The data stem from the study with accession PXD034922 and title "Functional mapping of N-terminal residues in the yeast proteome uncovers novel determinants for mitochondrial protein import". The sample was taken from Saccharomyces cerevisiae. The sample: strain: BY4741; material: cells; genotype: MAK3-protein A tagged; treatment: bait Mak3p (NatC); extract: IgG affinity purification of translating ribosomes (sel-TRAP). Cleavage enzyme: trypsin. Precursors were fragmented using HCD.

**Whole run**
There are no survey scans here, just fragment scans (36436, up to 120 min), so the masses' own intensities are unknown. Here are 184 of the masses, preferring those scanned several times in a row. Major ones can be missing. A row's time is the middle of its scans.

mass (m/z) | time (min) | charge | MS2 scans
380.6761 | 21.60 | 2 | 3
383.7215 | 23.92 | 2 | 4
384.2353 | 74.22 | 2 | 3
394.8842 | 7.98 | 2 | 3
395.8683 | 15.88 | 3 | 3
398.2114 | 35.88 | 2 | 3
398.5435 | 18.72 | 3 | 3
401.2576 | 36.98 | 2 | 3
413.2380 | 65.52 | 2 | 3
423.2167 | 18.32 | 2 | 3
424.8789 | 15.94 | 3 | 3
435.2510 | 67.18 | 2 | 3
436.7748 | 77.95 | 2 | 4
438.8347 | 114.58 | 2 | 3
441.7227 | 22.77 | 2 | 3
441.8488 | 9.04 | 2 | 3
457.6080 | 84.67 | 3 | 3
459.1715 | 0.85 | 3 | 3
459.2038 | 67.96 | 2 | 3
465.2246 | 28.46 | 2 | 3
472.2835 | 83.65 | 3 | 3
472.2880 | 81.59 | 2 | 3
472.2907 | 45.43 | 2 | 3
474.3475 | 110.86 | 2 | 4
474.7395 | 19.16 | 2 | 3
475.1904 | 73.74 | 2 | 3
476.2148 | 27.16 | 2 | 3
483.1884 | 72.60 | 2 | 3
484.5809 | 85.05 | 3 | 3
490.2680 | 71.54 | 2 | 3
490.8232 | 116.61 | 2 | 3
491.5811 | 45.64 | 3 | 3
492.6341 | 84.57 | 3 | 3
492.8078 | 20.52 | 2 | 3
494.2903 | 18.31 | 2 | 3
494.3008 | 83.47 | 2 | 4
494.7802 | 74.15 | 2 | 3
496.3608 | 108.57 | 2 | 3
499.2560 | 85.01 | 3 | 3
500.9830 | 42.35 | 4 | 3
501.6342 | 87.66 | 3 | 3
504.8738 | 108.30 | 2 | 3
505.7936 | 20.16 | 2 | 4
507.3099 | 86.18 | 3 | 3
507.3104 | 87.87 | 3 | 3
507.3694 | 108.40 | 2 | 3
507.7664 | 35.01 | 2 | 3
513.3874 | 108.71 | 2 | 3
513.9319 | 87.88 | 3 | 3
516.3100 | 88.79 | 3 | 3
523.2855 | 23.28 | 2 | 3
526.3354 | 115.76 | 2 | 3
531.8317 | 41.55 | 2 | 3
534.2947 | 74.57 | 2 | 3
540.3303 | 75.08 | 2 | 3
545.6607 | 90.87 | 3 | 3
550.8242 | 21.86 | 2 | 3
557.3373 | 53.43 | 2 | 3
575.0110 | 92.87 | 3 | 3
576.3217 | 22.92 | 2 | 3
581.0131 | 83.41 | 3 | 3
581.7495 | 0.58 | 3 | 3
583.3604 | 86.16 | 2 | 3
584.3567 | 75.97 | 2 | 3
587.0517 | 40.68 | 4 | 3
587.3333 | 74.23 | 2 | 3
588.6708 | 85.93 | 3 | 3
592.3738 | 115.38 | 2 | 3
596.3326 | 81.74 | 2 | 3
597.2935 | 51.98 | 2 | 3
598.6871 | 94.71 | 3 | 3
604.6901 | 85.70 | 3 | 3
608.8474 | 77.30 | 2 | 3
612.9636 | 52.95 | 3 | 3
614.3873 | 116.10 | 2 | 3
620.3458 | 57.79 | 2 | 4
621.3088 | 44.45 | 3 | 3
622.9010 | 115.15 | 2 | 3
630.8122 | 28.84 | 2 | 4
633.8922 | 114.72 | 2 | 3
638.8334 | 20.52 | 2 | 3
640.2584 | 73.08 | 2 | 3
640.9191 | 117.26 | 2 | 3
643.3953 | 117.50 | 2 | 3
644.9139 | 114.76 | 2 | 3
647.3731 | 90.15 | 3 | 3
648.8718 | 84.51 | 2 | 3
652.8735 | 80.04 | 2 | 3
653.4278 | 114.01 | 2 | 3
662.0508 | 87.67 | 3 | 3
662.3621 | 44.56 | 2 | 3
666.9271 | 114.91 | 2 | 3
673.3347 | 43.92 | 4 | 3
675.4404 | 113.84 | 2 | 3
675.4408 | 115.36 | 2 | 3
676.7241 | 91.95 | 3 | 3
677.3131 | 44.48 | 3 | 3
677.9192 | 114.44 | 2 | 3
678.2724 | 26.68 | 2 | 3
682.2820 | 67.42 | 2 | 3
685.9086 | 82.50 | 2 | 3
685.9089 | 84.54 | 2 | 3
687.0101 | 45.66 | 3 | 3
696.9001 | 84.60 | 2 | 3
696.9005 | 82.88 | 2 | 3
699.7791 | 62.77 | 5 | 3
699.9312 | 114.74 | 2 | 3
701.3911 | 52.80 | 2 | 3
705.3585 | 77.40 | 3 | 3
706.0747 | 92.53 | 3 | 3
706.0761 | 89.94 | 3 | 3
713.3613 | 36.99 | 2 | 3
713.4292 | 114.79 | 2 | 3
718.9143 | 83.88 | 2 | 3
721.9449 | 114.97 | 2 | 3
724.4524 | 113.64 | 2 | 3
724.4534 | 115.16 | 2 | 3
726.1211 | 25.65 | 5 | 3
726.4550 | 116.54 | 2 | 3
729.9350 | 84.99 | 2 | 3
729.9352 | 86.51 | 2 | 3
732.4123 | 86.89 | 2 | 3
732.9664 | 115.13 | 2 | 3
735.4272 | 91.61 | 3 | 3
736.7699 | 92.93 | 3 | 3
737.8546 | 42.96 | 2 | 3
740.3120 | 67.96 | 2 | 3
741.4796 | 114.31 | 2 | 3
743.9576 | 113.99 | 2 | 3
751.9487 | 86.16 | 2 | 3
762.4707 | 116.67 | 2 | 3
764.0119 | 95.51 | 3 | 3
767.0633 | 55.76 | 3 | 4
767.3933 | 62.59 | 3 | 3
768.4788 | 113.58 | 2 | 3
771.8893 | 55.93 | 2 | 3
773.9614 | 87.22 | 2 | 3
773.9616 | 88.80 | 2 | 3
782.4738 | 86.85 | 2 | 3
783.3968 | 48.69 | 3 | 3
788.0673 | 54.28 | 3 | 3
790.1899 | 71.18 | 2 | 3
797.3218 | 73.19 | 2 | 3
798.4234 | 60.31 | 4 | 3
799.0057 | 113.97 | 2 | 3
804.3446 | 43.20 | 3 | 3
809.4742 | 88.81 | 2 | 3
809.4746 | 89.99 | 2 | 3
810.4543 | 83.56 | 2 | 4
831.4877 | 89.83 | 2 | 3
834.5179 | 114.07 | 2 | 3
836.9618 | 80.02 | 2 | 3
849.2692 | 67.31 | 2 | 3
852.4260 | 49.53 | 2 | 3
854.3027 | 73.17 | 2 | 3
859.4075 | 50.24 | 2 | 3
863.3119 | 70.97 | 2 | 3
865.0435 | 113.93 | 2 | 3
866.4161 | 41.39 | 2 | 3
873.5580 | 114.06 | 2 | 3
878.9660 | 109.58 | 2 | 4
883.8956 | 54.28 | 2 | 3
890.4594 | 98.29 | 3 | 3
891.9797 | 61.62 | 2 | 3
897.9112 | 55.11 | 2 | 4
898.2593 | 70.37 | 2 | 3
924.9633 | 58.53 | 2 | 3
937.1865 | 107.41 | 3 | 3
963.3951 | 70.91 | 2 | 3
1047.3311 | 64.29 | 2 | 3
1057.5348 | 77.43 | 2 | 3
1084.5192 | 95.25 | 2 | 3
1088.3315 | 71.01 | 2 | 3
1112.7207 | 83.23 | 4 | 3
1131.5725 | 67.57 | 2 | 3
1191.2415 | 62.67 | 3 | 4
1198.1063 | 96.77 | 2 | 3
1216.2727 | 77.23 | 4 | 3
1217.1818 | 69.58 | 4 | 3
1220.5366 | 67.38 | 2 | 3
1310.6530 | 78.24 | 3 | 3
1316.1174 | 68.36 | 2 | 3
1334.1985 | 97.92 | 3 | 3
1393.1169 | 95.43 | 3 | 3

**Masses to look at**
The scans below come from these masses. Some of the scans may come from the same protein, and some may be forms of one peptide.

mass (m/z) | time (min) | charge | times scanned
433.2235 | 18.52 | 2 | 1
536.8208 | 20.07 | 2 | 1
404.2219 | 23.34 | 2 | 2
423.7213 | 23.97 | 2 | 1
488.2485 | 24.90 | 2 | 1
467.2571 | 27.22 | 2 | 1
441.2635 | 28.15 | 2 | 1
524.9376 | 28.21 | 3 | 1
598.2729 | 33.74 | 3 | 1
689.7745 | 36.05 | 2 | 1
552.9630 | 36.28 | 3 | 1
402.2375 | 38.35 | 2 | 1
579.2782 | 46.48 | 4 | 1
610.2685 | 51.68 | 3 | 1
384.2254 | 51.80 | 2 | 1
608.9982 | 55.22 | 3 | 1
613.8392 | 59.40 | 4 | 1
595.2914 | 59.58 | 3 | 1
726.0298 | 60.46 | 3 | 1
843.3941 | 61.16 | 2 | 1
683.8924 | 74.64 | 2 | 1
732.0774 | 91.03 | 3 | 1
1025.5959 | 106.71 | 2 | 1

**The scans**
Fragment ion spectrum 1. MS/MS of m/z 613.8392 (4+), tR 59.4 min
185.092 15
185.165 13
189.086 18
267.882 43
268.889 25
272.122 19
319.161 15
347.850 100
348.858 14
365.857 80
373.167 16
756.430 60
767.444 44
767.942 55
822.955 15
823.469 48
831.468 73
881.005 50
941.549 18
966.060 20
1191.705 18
Assigned peaks: y7 at 756.430, y9 at 941.549, y15^2 at 767.444, y16^2 at 831.468, y17^2 at 881.005, y19^2 at 966.060, b2 at 189.086, y16-17^2 at 822.955, b3-18 at 272.122, b4-18 at 373.167, internal PS at 185.092, y15^2 iso1 at 767.942
Putative peptide: STTTMGLVQALSAHLGKPSIANVR, probability 90%
Protein: C-1-tetrahydrofolate synthase, mitochondrial (MIS1, P09440)

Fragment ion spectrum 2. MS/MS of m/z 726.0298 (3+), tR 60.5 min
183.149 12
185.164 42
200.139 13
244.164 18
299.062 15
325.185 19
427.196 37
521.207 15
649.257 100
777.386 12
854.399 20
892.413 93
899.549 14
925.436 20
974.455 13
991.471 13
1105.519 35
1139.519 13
Assigned peaks: y2 at 244.164, y7 at 777.386, y8 at 892.413, y9 at 991.471, y10 at 1105.519, y9-17 at 974.455, a2 at 185.164, internal PLN at 325.185, internal PMYE at 521.207, internal PMYEQ at 649.257
Putative peptide: VLPMYEQPLNVN[Deamidated]GFNNTPK, probability 90%
Protein: mRNA-binding protein PUF2 (PUF2, Q12221)

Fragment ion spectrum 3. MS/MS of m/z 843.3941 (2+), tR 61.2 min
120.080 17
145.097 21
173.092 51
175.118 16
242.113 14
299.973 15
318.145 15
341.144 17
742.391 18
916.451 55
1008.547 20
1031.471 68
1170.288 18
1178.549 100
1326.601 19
Assigned peaks: y1 at 175.118, y5 at 742.391, y7 at 916.451, y8 at 1031.471, y9 at 1178.549, b2 at 173.092, a2 at 145.097, F immonium at 120.080
Putative peptide: TATSFFDSSYQYLR, probability 90%
Protein: Ribonuclease P protein component, mitochondrial (RPM2, Q02773)

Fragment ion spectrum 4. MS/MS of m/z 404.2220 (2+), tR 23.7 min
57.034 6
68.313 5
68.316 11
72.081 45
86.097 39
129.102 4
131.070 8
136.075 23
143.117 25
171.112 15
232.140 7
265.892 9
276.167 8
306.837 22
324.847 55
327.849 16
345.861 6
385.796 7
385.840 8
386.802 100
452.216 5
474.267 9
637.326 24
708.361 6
Assigned peaks: y2 at 232.140, y4 at 474.267, y5 at 637.326, y6 at 708.361, b2 at 171.112, a2 at 143.117, V immonium at 72.081, L/I immonium at 86.097, Y immonium at 136.075
Putative peptide: VAYLEGR, probability 99%
Protein: Vacuolar protein sorting-associated protein 16 (VPS16, Q03308)

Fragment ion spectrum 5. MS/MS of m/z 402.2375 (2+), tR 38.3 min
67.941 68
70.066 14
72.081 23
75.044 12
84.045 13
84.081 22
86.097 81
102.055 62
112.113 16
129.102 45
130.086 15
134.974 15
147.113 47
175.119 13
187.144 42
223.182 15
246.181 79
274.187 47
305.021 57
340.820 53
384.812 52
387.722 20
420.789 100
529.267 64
Assigned peaks: no ion series assigned
Putative peptide: unassigned

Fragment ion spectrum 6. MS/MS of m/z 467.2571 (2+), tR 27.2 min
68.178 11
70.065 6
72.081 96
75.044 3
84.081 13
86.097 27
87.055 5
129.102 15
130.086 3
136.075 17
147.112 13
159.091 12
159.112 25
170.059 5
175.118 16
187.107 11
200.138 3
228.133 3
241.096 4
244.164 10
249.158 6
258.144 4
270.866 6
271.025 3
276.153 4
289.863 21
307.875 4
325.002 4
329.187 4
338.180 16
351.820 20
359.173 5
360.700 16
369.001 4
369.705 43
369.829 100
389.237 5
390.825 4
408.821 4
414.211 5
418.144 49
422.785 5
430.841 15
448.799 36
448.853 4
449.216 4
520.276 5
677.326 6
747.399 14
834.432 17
Assigned peaks: y1 at 147.112, y2 at 276.153, y3 at 389.237, y4 at 520.276, y6 at 747.399, y7 at 834.432, b2 at 187.107, y1-18 at 129.102, y1-17 at 130.086, y2-18 at 258.144, a2 at 159.112, internal NIM at 359.173, V immonium at 72.081, K-17 immonium at 84.081, L/I immonium at 86.097, N immonium at 87.055
Putative peptide: VSNIMIEK, probability 99%
Protein: Uncharacterized protein YGL041W-A, mitochondrial (YGL041W-A, P0C5N3)

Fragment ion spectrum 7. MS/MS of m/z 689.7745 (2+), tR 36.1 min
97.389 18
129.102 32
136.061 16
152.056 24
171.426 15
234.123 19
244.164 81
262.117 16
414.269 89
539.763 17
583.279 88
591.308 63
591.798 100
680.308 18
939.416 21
Assigned peaks: no ion series assigned
Putative peptide: none found

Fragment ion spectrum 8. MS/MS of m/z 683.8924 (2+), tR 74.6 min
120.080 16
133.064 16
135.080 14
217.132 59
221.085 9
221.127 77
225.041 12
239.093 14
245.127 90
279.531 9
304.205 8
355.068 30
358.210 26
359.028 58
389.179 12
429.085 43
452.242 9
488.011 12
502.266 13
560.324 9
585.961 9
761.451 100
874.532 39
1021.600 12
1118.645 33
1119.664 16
Assigned peaks: y6 at 761.451, y7 at 874.532, y8 at 1021.600, y9 at 1118.645, a2 at 221.127, internal PFL at 358.210, internal PYQ at 389.179, internal LPYQ at 502.266, F immonium at 120.080
Putative peptide: TFPFLPYQILK, probability 90%
Protein: Delta(24(24(1)))-sterol reductase ERG4 (ERG4, P25340)

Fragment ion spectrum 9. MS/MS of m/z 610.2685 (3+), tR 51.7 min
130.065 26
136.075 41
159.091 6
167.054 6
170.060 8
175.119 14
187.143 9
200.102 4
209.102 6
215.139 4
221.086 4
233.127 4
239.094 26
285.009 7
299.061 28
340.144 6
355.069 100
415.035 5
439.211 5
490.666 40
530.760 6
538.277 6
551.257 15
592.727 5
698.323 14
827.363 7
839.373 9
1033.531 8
Assigned peaks: y1 at 175.119, y4 at 551.257, y5 at 698.323, y6 at 827.363, b2 at 209.102, b3 at 340.144, b4 at 439.211, b5 at 538.277, b8 at 839.373, Y immonium at 136.075
Putative peptide: AHMVVEDGYEFFNDR, probability 99%
Protein: Serine/threonine-protein phosphatase PP-Z1 (PPZ1, P26570) (or a close relative)

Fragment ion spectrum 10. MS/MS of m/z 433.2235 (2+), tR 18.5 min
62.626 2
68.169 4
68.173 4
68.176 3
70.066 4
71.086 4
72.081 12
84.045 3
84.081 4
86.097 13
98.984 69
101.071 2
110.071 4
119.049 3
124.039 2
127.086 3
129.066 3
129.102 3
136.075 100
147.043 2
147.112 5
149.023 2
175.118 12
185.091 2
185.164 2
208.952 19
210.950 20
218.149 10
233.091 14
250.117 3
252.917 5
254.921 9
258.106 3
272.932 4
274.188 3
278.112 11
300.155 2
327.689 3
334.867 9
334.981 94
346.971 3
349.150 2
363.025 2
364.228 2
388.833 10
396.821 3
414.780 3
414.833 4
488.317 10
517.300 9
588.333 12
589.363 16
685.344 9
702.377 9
Assigned peaks: y1 at 147.112, y2 at 218.149, y5 at 517.300, y6 at 588.333, y7 at 702.377, b2 at 278.112, b3 at 349.150, y1-18 at 129.102, y7-17 at 685.344, a2 at 250.117, internal AGE at 258.106, internal GEL at 300.155, E-18 immonium at 84.045, K-17 immonium at 84.081, L/I immonium at 86.097, Y immonium at 136.075
Putative peptide: YNAGELAK, probability 99%
Protein: C-1-tetrahydrofolate synthase, mitochondrial (MIS1, P09440)

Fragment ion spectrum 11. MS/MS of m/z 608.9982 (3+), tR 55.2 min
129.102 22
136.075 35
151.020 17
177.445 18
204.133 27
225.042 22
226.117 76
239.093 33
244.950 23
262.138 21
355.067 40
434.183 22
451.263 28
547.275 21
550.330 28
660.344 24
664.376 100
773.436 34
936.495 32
Assigned peaks: y2 at 204.133, y4 at 434.183, y5 at 547.275, y6 at 660.344, y7 at 773.436, y8 at 936.495, b4 at 451.263, b5 at 550.330, b6 at 664.376, y1-18 at 129.102, internal PQ at 226.117, Y immonium at 136.075
Putative peptide: HTLVVNPQYLILDDGK, probability 99%
Protein: FKBP12-associated protein 1 (FAP1, P53971)

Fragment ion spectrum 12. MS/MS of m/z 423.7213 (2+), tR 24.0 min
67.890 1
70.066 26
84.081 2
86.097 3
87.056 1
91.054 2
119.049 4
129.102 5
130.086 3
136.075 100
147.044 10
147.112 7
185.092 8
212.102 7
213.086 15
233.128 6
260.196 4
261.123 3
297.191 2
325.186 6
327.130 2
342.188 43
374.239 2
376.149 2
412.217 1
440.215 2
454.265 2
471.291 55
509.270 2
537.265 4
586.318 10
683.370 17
Assigned peaks: y1 at 147.112, y2 at 260.196, y3 at 374.239, y4 at 471.291, y5 at 586.318, y6 at 683.370, y6^2 at 342.188, b2 at 261.123, b3 at 376.149, y1-18 at 129.102, y1-17 at 130.086, y4-17 at 454.265, a2 at 233.128, internal PD-28 at 185.092, internal PN at 212.102, internal PD at 213.086, internal PNI at 325.186, internal DPN at 327.130, internal DPNI at 440.215, internal PDPNI at 537.265, P immonium at 70.066, K-17 immonium at 84.081, L/I immonium at 86.097, N immonium at 87.056, Y immonium at 136.075
Putative peptide: YPDPNIK, probability 99%
Protein: Small ribosomal subunit protein eS4B (RPS4B, P0CX36)

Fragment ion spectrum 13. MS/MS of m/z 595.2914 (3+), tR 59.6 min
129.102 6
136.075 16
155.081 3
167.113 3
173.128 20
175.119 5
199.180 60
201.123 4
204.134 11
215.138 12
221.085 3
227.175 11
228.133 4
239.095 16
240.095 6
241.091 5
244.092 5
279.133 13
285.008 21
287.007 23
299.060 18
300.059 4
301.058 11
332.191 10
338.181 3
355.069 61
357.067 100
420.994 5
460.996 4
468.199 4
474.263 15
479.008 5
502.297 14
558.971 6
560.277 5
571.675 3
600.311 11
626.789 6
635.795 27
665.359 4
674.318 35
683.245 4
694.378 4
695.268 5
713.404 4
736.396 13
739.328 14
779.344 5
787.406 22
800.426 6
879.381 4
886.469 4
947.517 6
Assigned peaks: no ion series assigned
Putative peptide: no peptide assigned

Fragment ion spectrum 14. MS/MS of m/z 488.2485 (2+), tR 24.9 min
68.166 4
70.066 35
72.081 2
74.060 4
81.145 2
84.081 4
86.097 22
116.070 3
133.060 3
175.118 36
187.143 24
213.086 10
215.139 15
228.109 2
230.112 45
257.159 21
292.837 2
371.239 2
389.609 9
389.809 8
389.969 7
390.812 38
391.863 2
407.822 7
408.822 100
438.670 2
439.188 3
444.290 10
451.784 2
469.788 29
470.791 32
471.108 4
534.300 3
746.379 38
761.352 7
Assigned peaks: y1 at 133.060, y2 at 230.112, y6 at 761.352, b2 at 215.139, b3 at 371.239, b4 at 534.300, b6 at 746.379, y2-17 at 213.086, a1 at 74.060, a2 at 187.143, P immonium at 70.066, L/I immonium at 86.097
Putative peptide: TIRYPDPN, probability 98%
Protein: Small ribosomal subunit protein eS4B (RPS4B, P0CX36)

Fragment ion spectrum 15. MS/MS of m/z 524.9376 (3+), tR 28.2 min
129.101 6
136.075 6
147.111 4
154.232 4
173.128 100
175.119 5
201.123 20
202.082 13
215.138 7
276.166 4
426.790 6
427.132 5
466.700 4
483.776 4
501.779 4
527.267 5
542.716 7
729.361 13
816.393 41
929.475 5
Assigned peaks: y1 at 175.119, y2 at 276.166, y4 at 527.267, y6 at 729.361, y7 at 816.393, y8 at 929.475, b2 at 201.123, a2 at 173.128, internal SN at 202.082
Putative peptide: SIELSNISTTNHTR, probability 99%
Protein: Uncharacterized protein YGL041W-A, mitochondrial (YGL041W-A, P0C5N3)

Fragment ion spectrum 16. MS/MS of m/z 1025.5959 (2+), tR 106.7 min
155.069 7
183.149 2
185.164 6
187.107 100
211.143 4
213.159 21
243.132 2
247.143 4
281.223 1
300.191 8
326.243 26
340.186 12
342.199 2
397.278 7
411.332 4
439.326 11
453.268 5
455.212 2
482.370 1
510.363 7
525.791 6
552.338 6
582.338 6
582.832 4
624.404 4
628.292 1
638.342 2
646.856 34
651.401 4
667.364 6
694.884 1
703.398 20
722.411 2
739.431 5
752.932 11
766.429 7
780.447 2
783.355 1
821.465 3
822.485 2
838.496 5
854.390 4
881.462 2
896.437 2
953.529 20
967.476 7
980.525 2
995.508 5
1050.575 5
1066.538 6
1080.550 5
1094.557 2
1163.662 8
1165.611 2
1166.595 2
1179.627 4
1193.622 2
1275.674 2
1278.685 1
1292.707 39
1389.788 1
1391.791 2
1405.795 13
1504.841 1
Assigned peaks: y2 at 187.107, y3 at 300.191, b2 at 213.159, b3 at 326.243, b4 at 439.326, b5 at 510.363, b6 at 624.404, b7 at 739.431, b8 at 838.496, b9 at 953.529, b10 at 1050.575, b11 at 1163.662, b12 at 1292.707, b13 at 1405.795, b7-17 at 722.411, b12-17 at 1275.674, a2 at 185.164, a4 at 411.332, a5 at 482.370, internal PI-28 at 183.149, internal PI at 211.143, internal IE at 243.132, internal VF at 247.143, internal PIE at 340.186, internal ELV at 342.199, internal VLIA at 397.278, internal PIEL at 453.268, internal DPIE at 455.212, internal PIELV at 552.338, internal PIELVV at 651.401
Putative peptide: LVLIANDVDPIELVVFLPA, probability 99%
Protein: Large ribosomal subunit protein eL8B (RPL8B, P29453) (or a close relative)

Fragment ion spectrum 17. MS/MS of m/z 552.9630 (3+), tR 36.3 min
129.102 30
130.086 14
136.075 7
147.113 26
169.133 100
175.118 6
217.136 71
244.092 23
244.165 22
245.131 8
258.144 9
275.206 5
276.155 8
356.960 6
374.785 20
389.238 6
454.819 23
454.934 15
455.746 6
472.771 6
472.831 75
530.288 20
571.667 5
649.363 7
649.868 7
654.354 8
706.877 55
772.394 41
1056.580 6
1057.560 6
Assigned peaks: y1 at 147.113, y2 at 276.155, y3 at 389.238, y9 at 1056.580, y11^2 at 649.363, y12^2 at 706.877, y13^2 at 772.394, b2 at 245.131, y1-18 at 129.102, y1-17 at 130.086, y2-18 at 258.144, a2 at 217.136, y11^2 iso1 at 649.868
Putative peptide: LMDQINSRPNVLEK, probability 99%
Protein: Uncharacterized protein YGL041W-A, mitochondrial (YGL041W-A, P0C5N3)

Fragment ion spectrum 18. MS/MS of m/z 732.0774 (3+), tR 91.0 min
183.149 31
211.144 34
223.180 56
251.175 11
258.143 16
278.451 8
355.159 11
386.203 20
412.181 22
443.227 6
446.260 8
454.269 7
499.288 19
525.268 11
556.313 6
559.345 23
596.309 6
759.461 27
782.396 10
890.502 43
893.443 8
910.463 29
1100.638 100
Assigned peaks: y4 at 446.260, y5 at 559.345, y7 at 759.461, y8 at 890.502, y10 at 1100.638, b3 at 258.143, b4 at 386.203, b5 at 499.288, b6 at 556.313, b9 at 910.463, b9-17 at 893.443, internal PL-28 at 183.149, internal PL at 211.144, internal PEQ at 355.159, internal GPEQ at 412.181
Putative peptide: SGIQLGPEQLAPLMTVLGLEK, probability 99%
Protein: Uncharacterized protein YGL041W-A, mitochondrial (YGL041W-A, P0C5N3)

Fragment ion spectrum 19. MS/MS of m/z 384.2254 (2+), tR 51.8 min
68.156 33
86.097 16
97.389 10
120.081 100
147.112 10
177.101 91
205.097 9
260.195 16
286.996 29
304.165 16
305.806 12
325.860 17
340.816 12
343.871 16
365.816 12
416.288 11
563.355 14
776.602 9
Assigned peaks: y1 at 147.112, y2 at 260.195, y4 at 416.288, y5 at 563.355, b2 at 205.097, a2 at 177.101, internal FGV at 304.165, L/I immonium at 86.097, F immonium at 120.081
Putative peptide: GFFGVLK, probability 95%
Protein: Bud site selection protein 3 (BUD3, P25558)

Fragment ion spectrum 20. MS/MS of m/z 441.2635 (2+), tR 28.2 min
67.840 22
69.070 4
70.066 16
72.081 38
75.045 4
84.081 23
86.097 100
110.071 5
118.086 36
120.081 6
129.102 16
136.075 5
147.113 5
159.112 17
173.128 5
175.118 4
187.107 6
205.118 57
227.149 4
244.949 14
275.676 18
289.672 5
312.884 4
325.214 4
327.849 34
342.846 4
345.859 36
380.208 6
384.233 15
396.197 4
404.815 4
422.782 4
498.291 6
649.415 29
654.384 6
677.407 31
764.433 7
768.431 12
Assigned peaks: y1 at 118.086, y2 at 205.118, y5 at 498.291, y6 at 654.384, y7 at 768.431, b3 at 384.233, b5^2 at 289.672, b6 at 677.407, b7 at 764.433, y2-18 at 187.107, a6 at 649.415, P immonium at 70.066, V immonium at 72.081, L/I immonium at 86.097
Putative peptide: INRPPVSV, probability 99%
Protein: Large ribosomal subunit protein eL18B (RPL18B, P0CX50)

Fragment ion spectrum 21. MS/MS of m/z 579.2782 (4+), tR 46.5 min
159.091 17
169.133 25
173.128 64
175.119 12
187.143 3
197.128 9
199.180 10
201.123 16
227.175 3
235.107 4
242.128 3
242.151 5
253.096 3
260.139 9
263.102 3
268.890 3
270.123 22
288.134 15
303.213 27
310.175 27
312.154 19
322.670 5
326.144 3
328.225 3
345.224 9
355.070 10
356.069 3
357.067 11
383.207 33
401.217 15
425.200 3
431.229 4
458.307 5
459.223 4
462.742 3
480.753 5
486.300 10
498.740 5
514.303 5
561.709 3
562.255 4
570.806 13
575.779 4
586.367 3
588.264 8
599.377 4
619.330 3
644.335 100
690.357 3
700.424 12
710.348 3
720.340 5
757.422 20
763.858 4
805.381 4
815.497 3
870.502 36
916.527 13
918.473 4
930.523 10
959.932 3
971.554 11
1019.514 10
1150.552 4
Assigned peaks: y2 at 310.175, y3 at 425.200, y4 at 562.255, y5 at 690.357, y6 at 805.381, y7 at 918.473, y8 at 1019.514, y9 at 1150.552, y9^2 at 575.779, y12^2 at 720.340, y13^2 at 763.858, b2 at 201.123, a2 at 173.128, internal PVD at 312.154, internal PVDF at 459.223, internal PVDFE at 588.264
Putative peptide: SLPVDFESSTTMTIDKHDYK, probability 99%
Protein: DNA-directed RNA polymerase I subunit RPA34 (RPA34, P47006)

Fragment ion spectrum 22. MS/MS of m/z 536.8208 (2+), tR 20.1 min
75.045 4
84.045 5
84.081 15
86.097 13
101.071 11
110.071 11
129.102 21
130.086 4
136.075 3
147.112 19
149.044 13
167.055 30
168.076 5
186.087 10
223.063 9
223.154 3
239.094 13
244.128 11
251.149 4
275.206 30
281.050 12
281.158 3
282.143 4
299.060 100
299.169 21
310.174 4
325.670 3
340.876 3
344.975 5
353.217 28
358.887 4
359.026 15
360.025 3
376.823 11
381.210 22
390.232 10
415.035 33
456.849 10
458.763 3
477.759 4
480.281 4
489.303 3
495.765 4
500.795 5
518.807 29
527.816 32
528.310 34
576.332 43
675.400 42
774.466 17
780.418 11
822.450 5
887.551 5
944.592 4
Assigned peaks: y1 at 147.112, y2 at 275.206, y3 at 390.232, y4 at 489.303, y5 at 576.332, y6 at 675.400, y7 at 774.466, y8 at 887.551, b2 at 186.087, b3 at 299.169, y1-18 at 129.102, y1-17 at 130.086, b2-18 at 168.076, b3-18 at 281.158, b3-17 at 282.143, b4-17 at 381.210, b5-17 at 480.281, b8-18 at 780.418, a1 at 101.071, precursor-18^2 at 527.816, precursor-17^2 at 528.310, internal DK at 244.128, Q-17 immonium at 84.045, K-17 immonium at 84.081, L/I immonium at 86.097
Putative peptide: QGLVVSVDKK, probability 99%
Protein: Multiprotein-bridging factor 1 (MBF1, O14467)

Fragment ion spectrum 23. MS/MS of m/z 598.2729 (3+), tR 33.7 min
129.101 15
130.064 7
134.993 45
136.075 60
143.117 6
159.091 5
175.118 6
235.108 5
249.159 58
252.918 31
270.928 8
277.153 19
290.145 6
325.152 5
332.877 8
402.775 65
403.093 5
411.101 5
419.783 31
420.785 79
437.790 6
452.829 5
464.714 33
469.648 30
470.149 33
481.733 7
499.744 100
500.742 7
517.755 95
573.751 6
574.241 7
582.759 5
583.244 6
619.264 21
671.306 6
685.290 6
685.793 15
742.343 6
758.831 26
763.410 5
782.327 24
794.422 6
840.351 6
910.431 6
Assigned peaks: y1 at 175.118, y2 at 290.145, y5 at 619.264, y6 at 782.327, y7 at 910.431, y11^2 at 685.290, y12^2 at 758.831, y13^2 at 840.351, b2 at 277.153, a2 at 249.159, Y immonium at 136.075
Putative peptide: IYFSEENKYAEEDR, probability 99%
Protein: LSM1-LSM7 complex subunit LSM1 (LSM1, P47017)

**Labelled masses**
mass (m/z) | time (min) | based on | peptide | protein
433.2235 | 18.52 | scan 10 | YNAGELAK | MIS1
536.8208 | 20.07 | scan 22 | QGLVVSVDKK | MBF1
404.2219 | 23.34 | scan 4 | VAYLEGR | VPS16
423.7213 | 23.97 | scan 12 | YPDPNIK | RPS4B
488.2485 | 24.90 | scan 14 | TIRYPDPN | RPS4B
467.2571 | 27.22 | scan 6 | VSNIMIEK | YGL041W-A
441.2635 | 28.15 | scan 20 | INRPPVSV | RPL18B
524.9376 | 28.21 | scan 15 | SIELSNISTTNHTR | YGL041W-A
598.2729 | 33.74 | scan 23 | IYFSEENKYAEEDR | LSM1
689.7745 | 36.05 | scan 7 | unknown | -
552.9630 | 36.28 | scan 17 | LMDQINSRPNVLEK | YGL041W-A
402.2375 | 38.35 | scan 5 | unknown | -
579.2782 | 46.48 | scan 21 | SLPVDFESSTTMTIDKHDYK | RPA34
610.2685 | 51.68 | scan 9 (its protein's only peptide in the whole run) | AHMVVEDGYEFFNDR | PPZ1 (or a close relative) (rests on one peptide)
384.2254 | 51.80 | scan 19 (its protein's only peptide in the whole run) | GFFGVLK | BUD3 (rests on one peptide)
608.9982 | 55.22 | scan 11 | HTLVVNPQYLILDDGK | FAP1
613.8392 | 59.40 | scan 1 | STTTMGLVQALSAHLGKPSIANVR | MIS1
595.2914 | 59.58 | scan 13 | unknown | -
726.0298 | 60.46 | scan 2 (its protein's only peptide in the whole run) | VLPMYEQPLNVN[Deamidated]GFNNTPK | PUF2 (rests on one peptide)
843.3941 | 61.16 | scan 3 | TATSFFDSSYQYLR | RPM2
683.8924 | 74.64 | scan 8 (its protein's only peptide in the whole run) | TFPFLPYQILK | ERG4 (rests on one peptide)
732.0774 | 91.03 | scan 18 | SGIQLGPEQLAPLMTVLGLEK | YGL041W-A
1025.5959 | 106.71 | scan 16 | LVLIANDVDPIELVVFLPA | RPL8B (or a close relative)

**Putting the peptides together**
- Scans 1 and 10: 2 peptides of C-1-tetrahydrofolate synthase, mitochondrial (MIS1, P09440). These scans cover residues 159-166 and 415-438 of its 975 residues.
- Scans 6, 15, 17 and 18: 4 peptides of Uncharacterized protein YGL041W-A, mitochondrial (YGL041W-A, P0C5N3). These scans cover residues 15-28, 64-77, 81-88 and 132-152 of its 154 residues.
- Scans 12 and 14: 2 peptides of Small ribosomal subunit protein eS4B (RPS4B, P0CX36). These scans cover residues 146-155 of its 261 residues.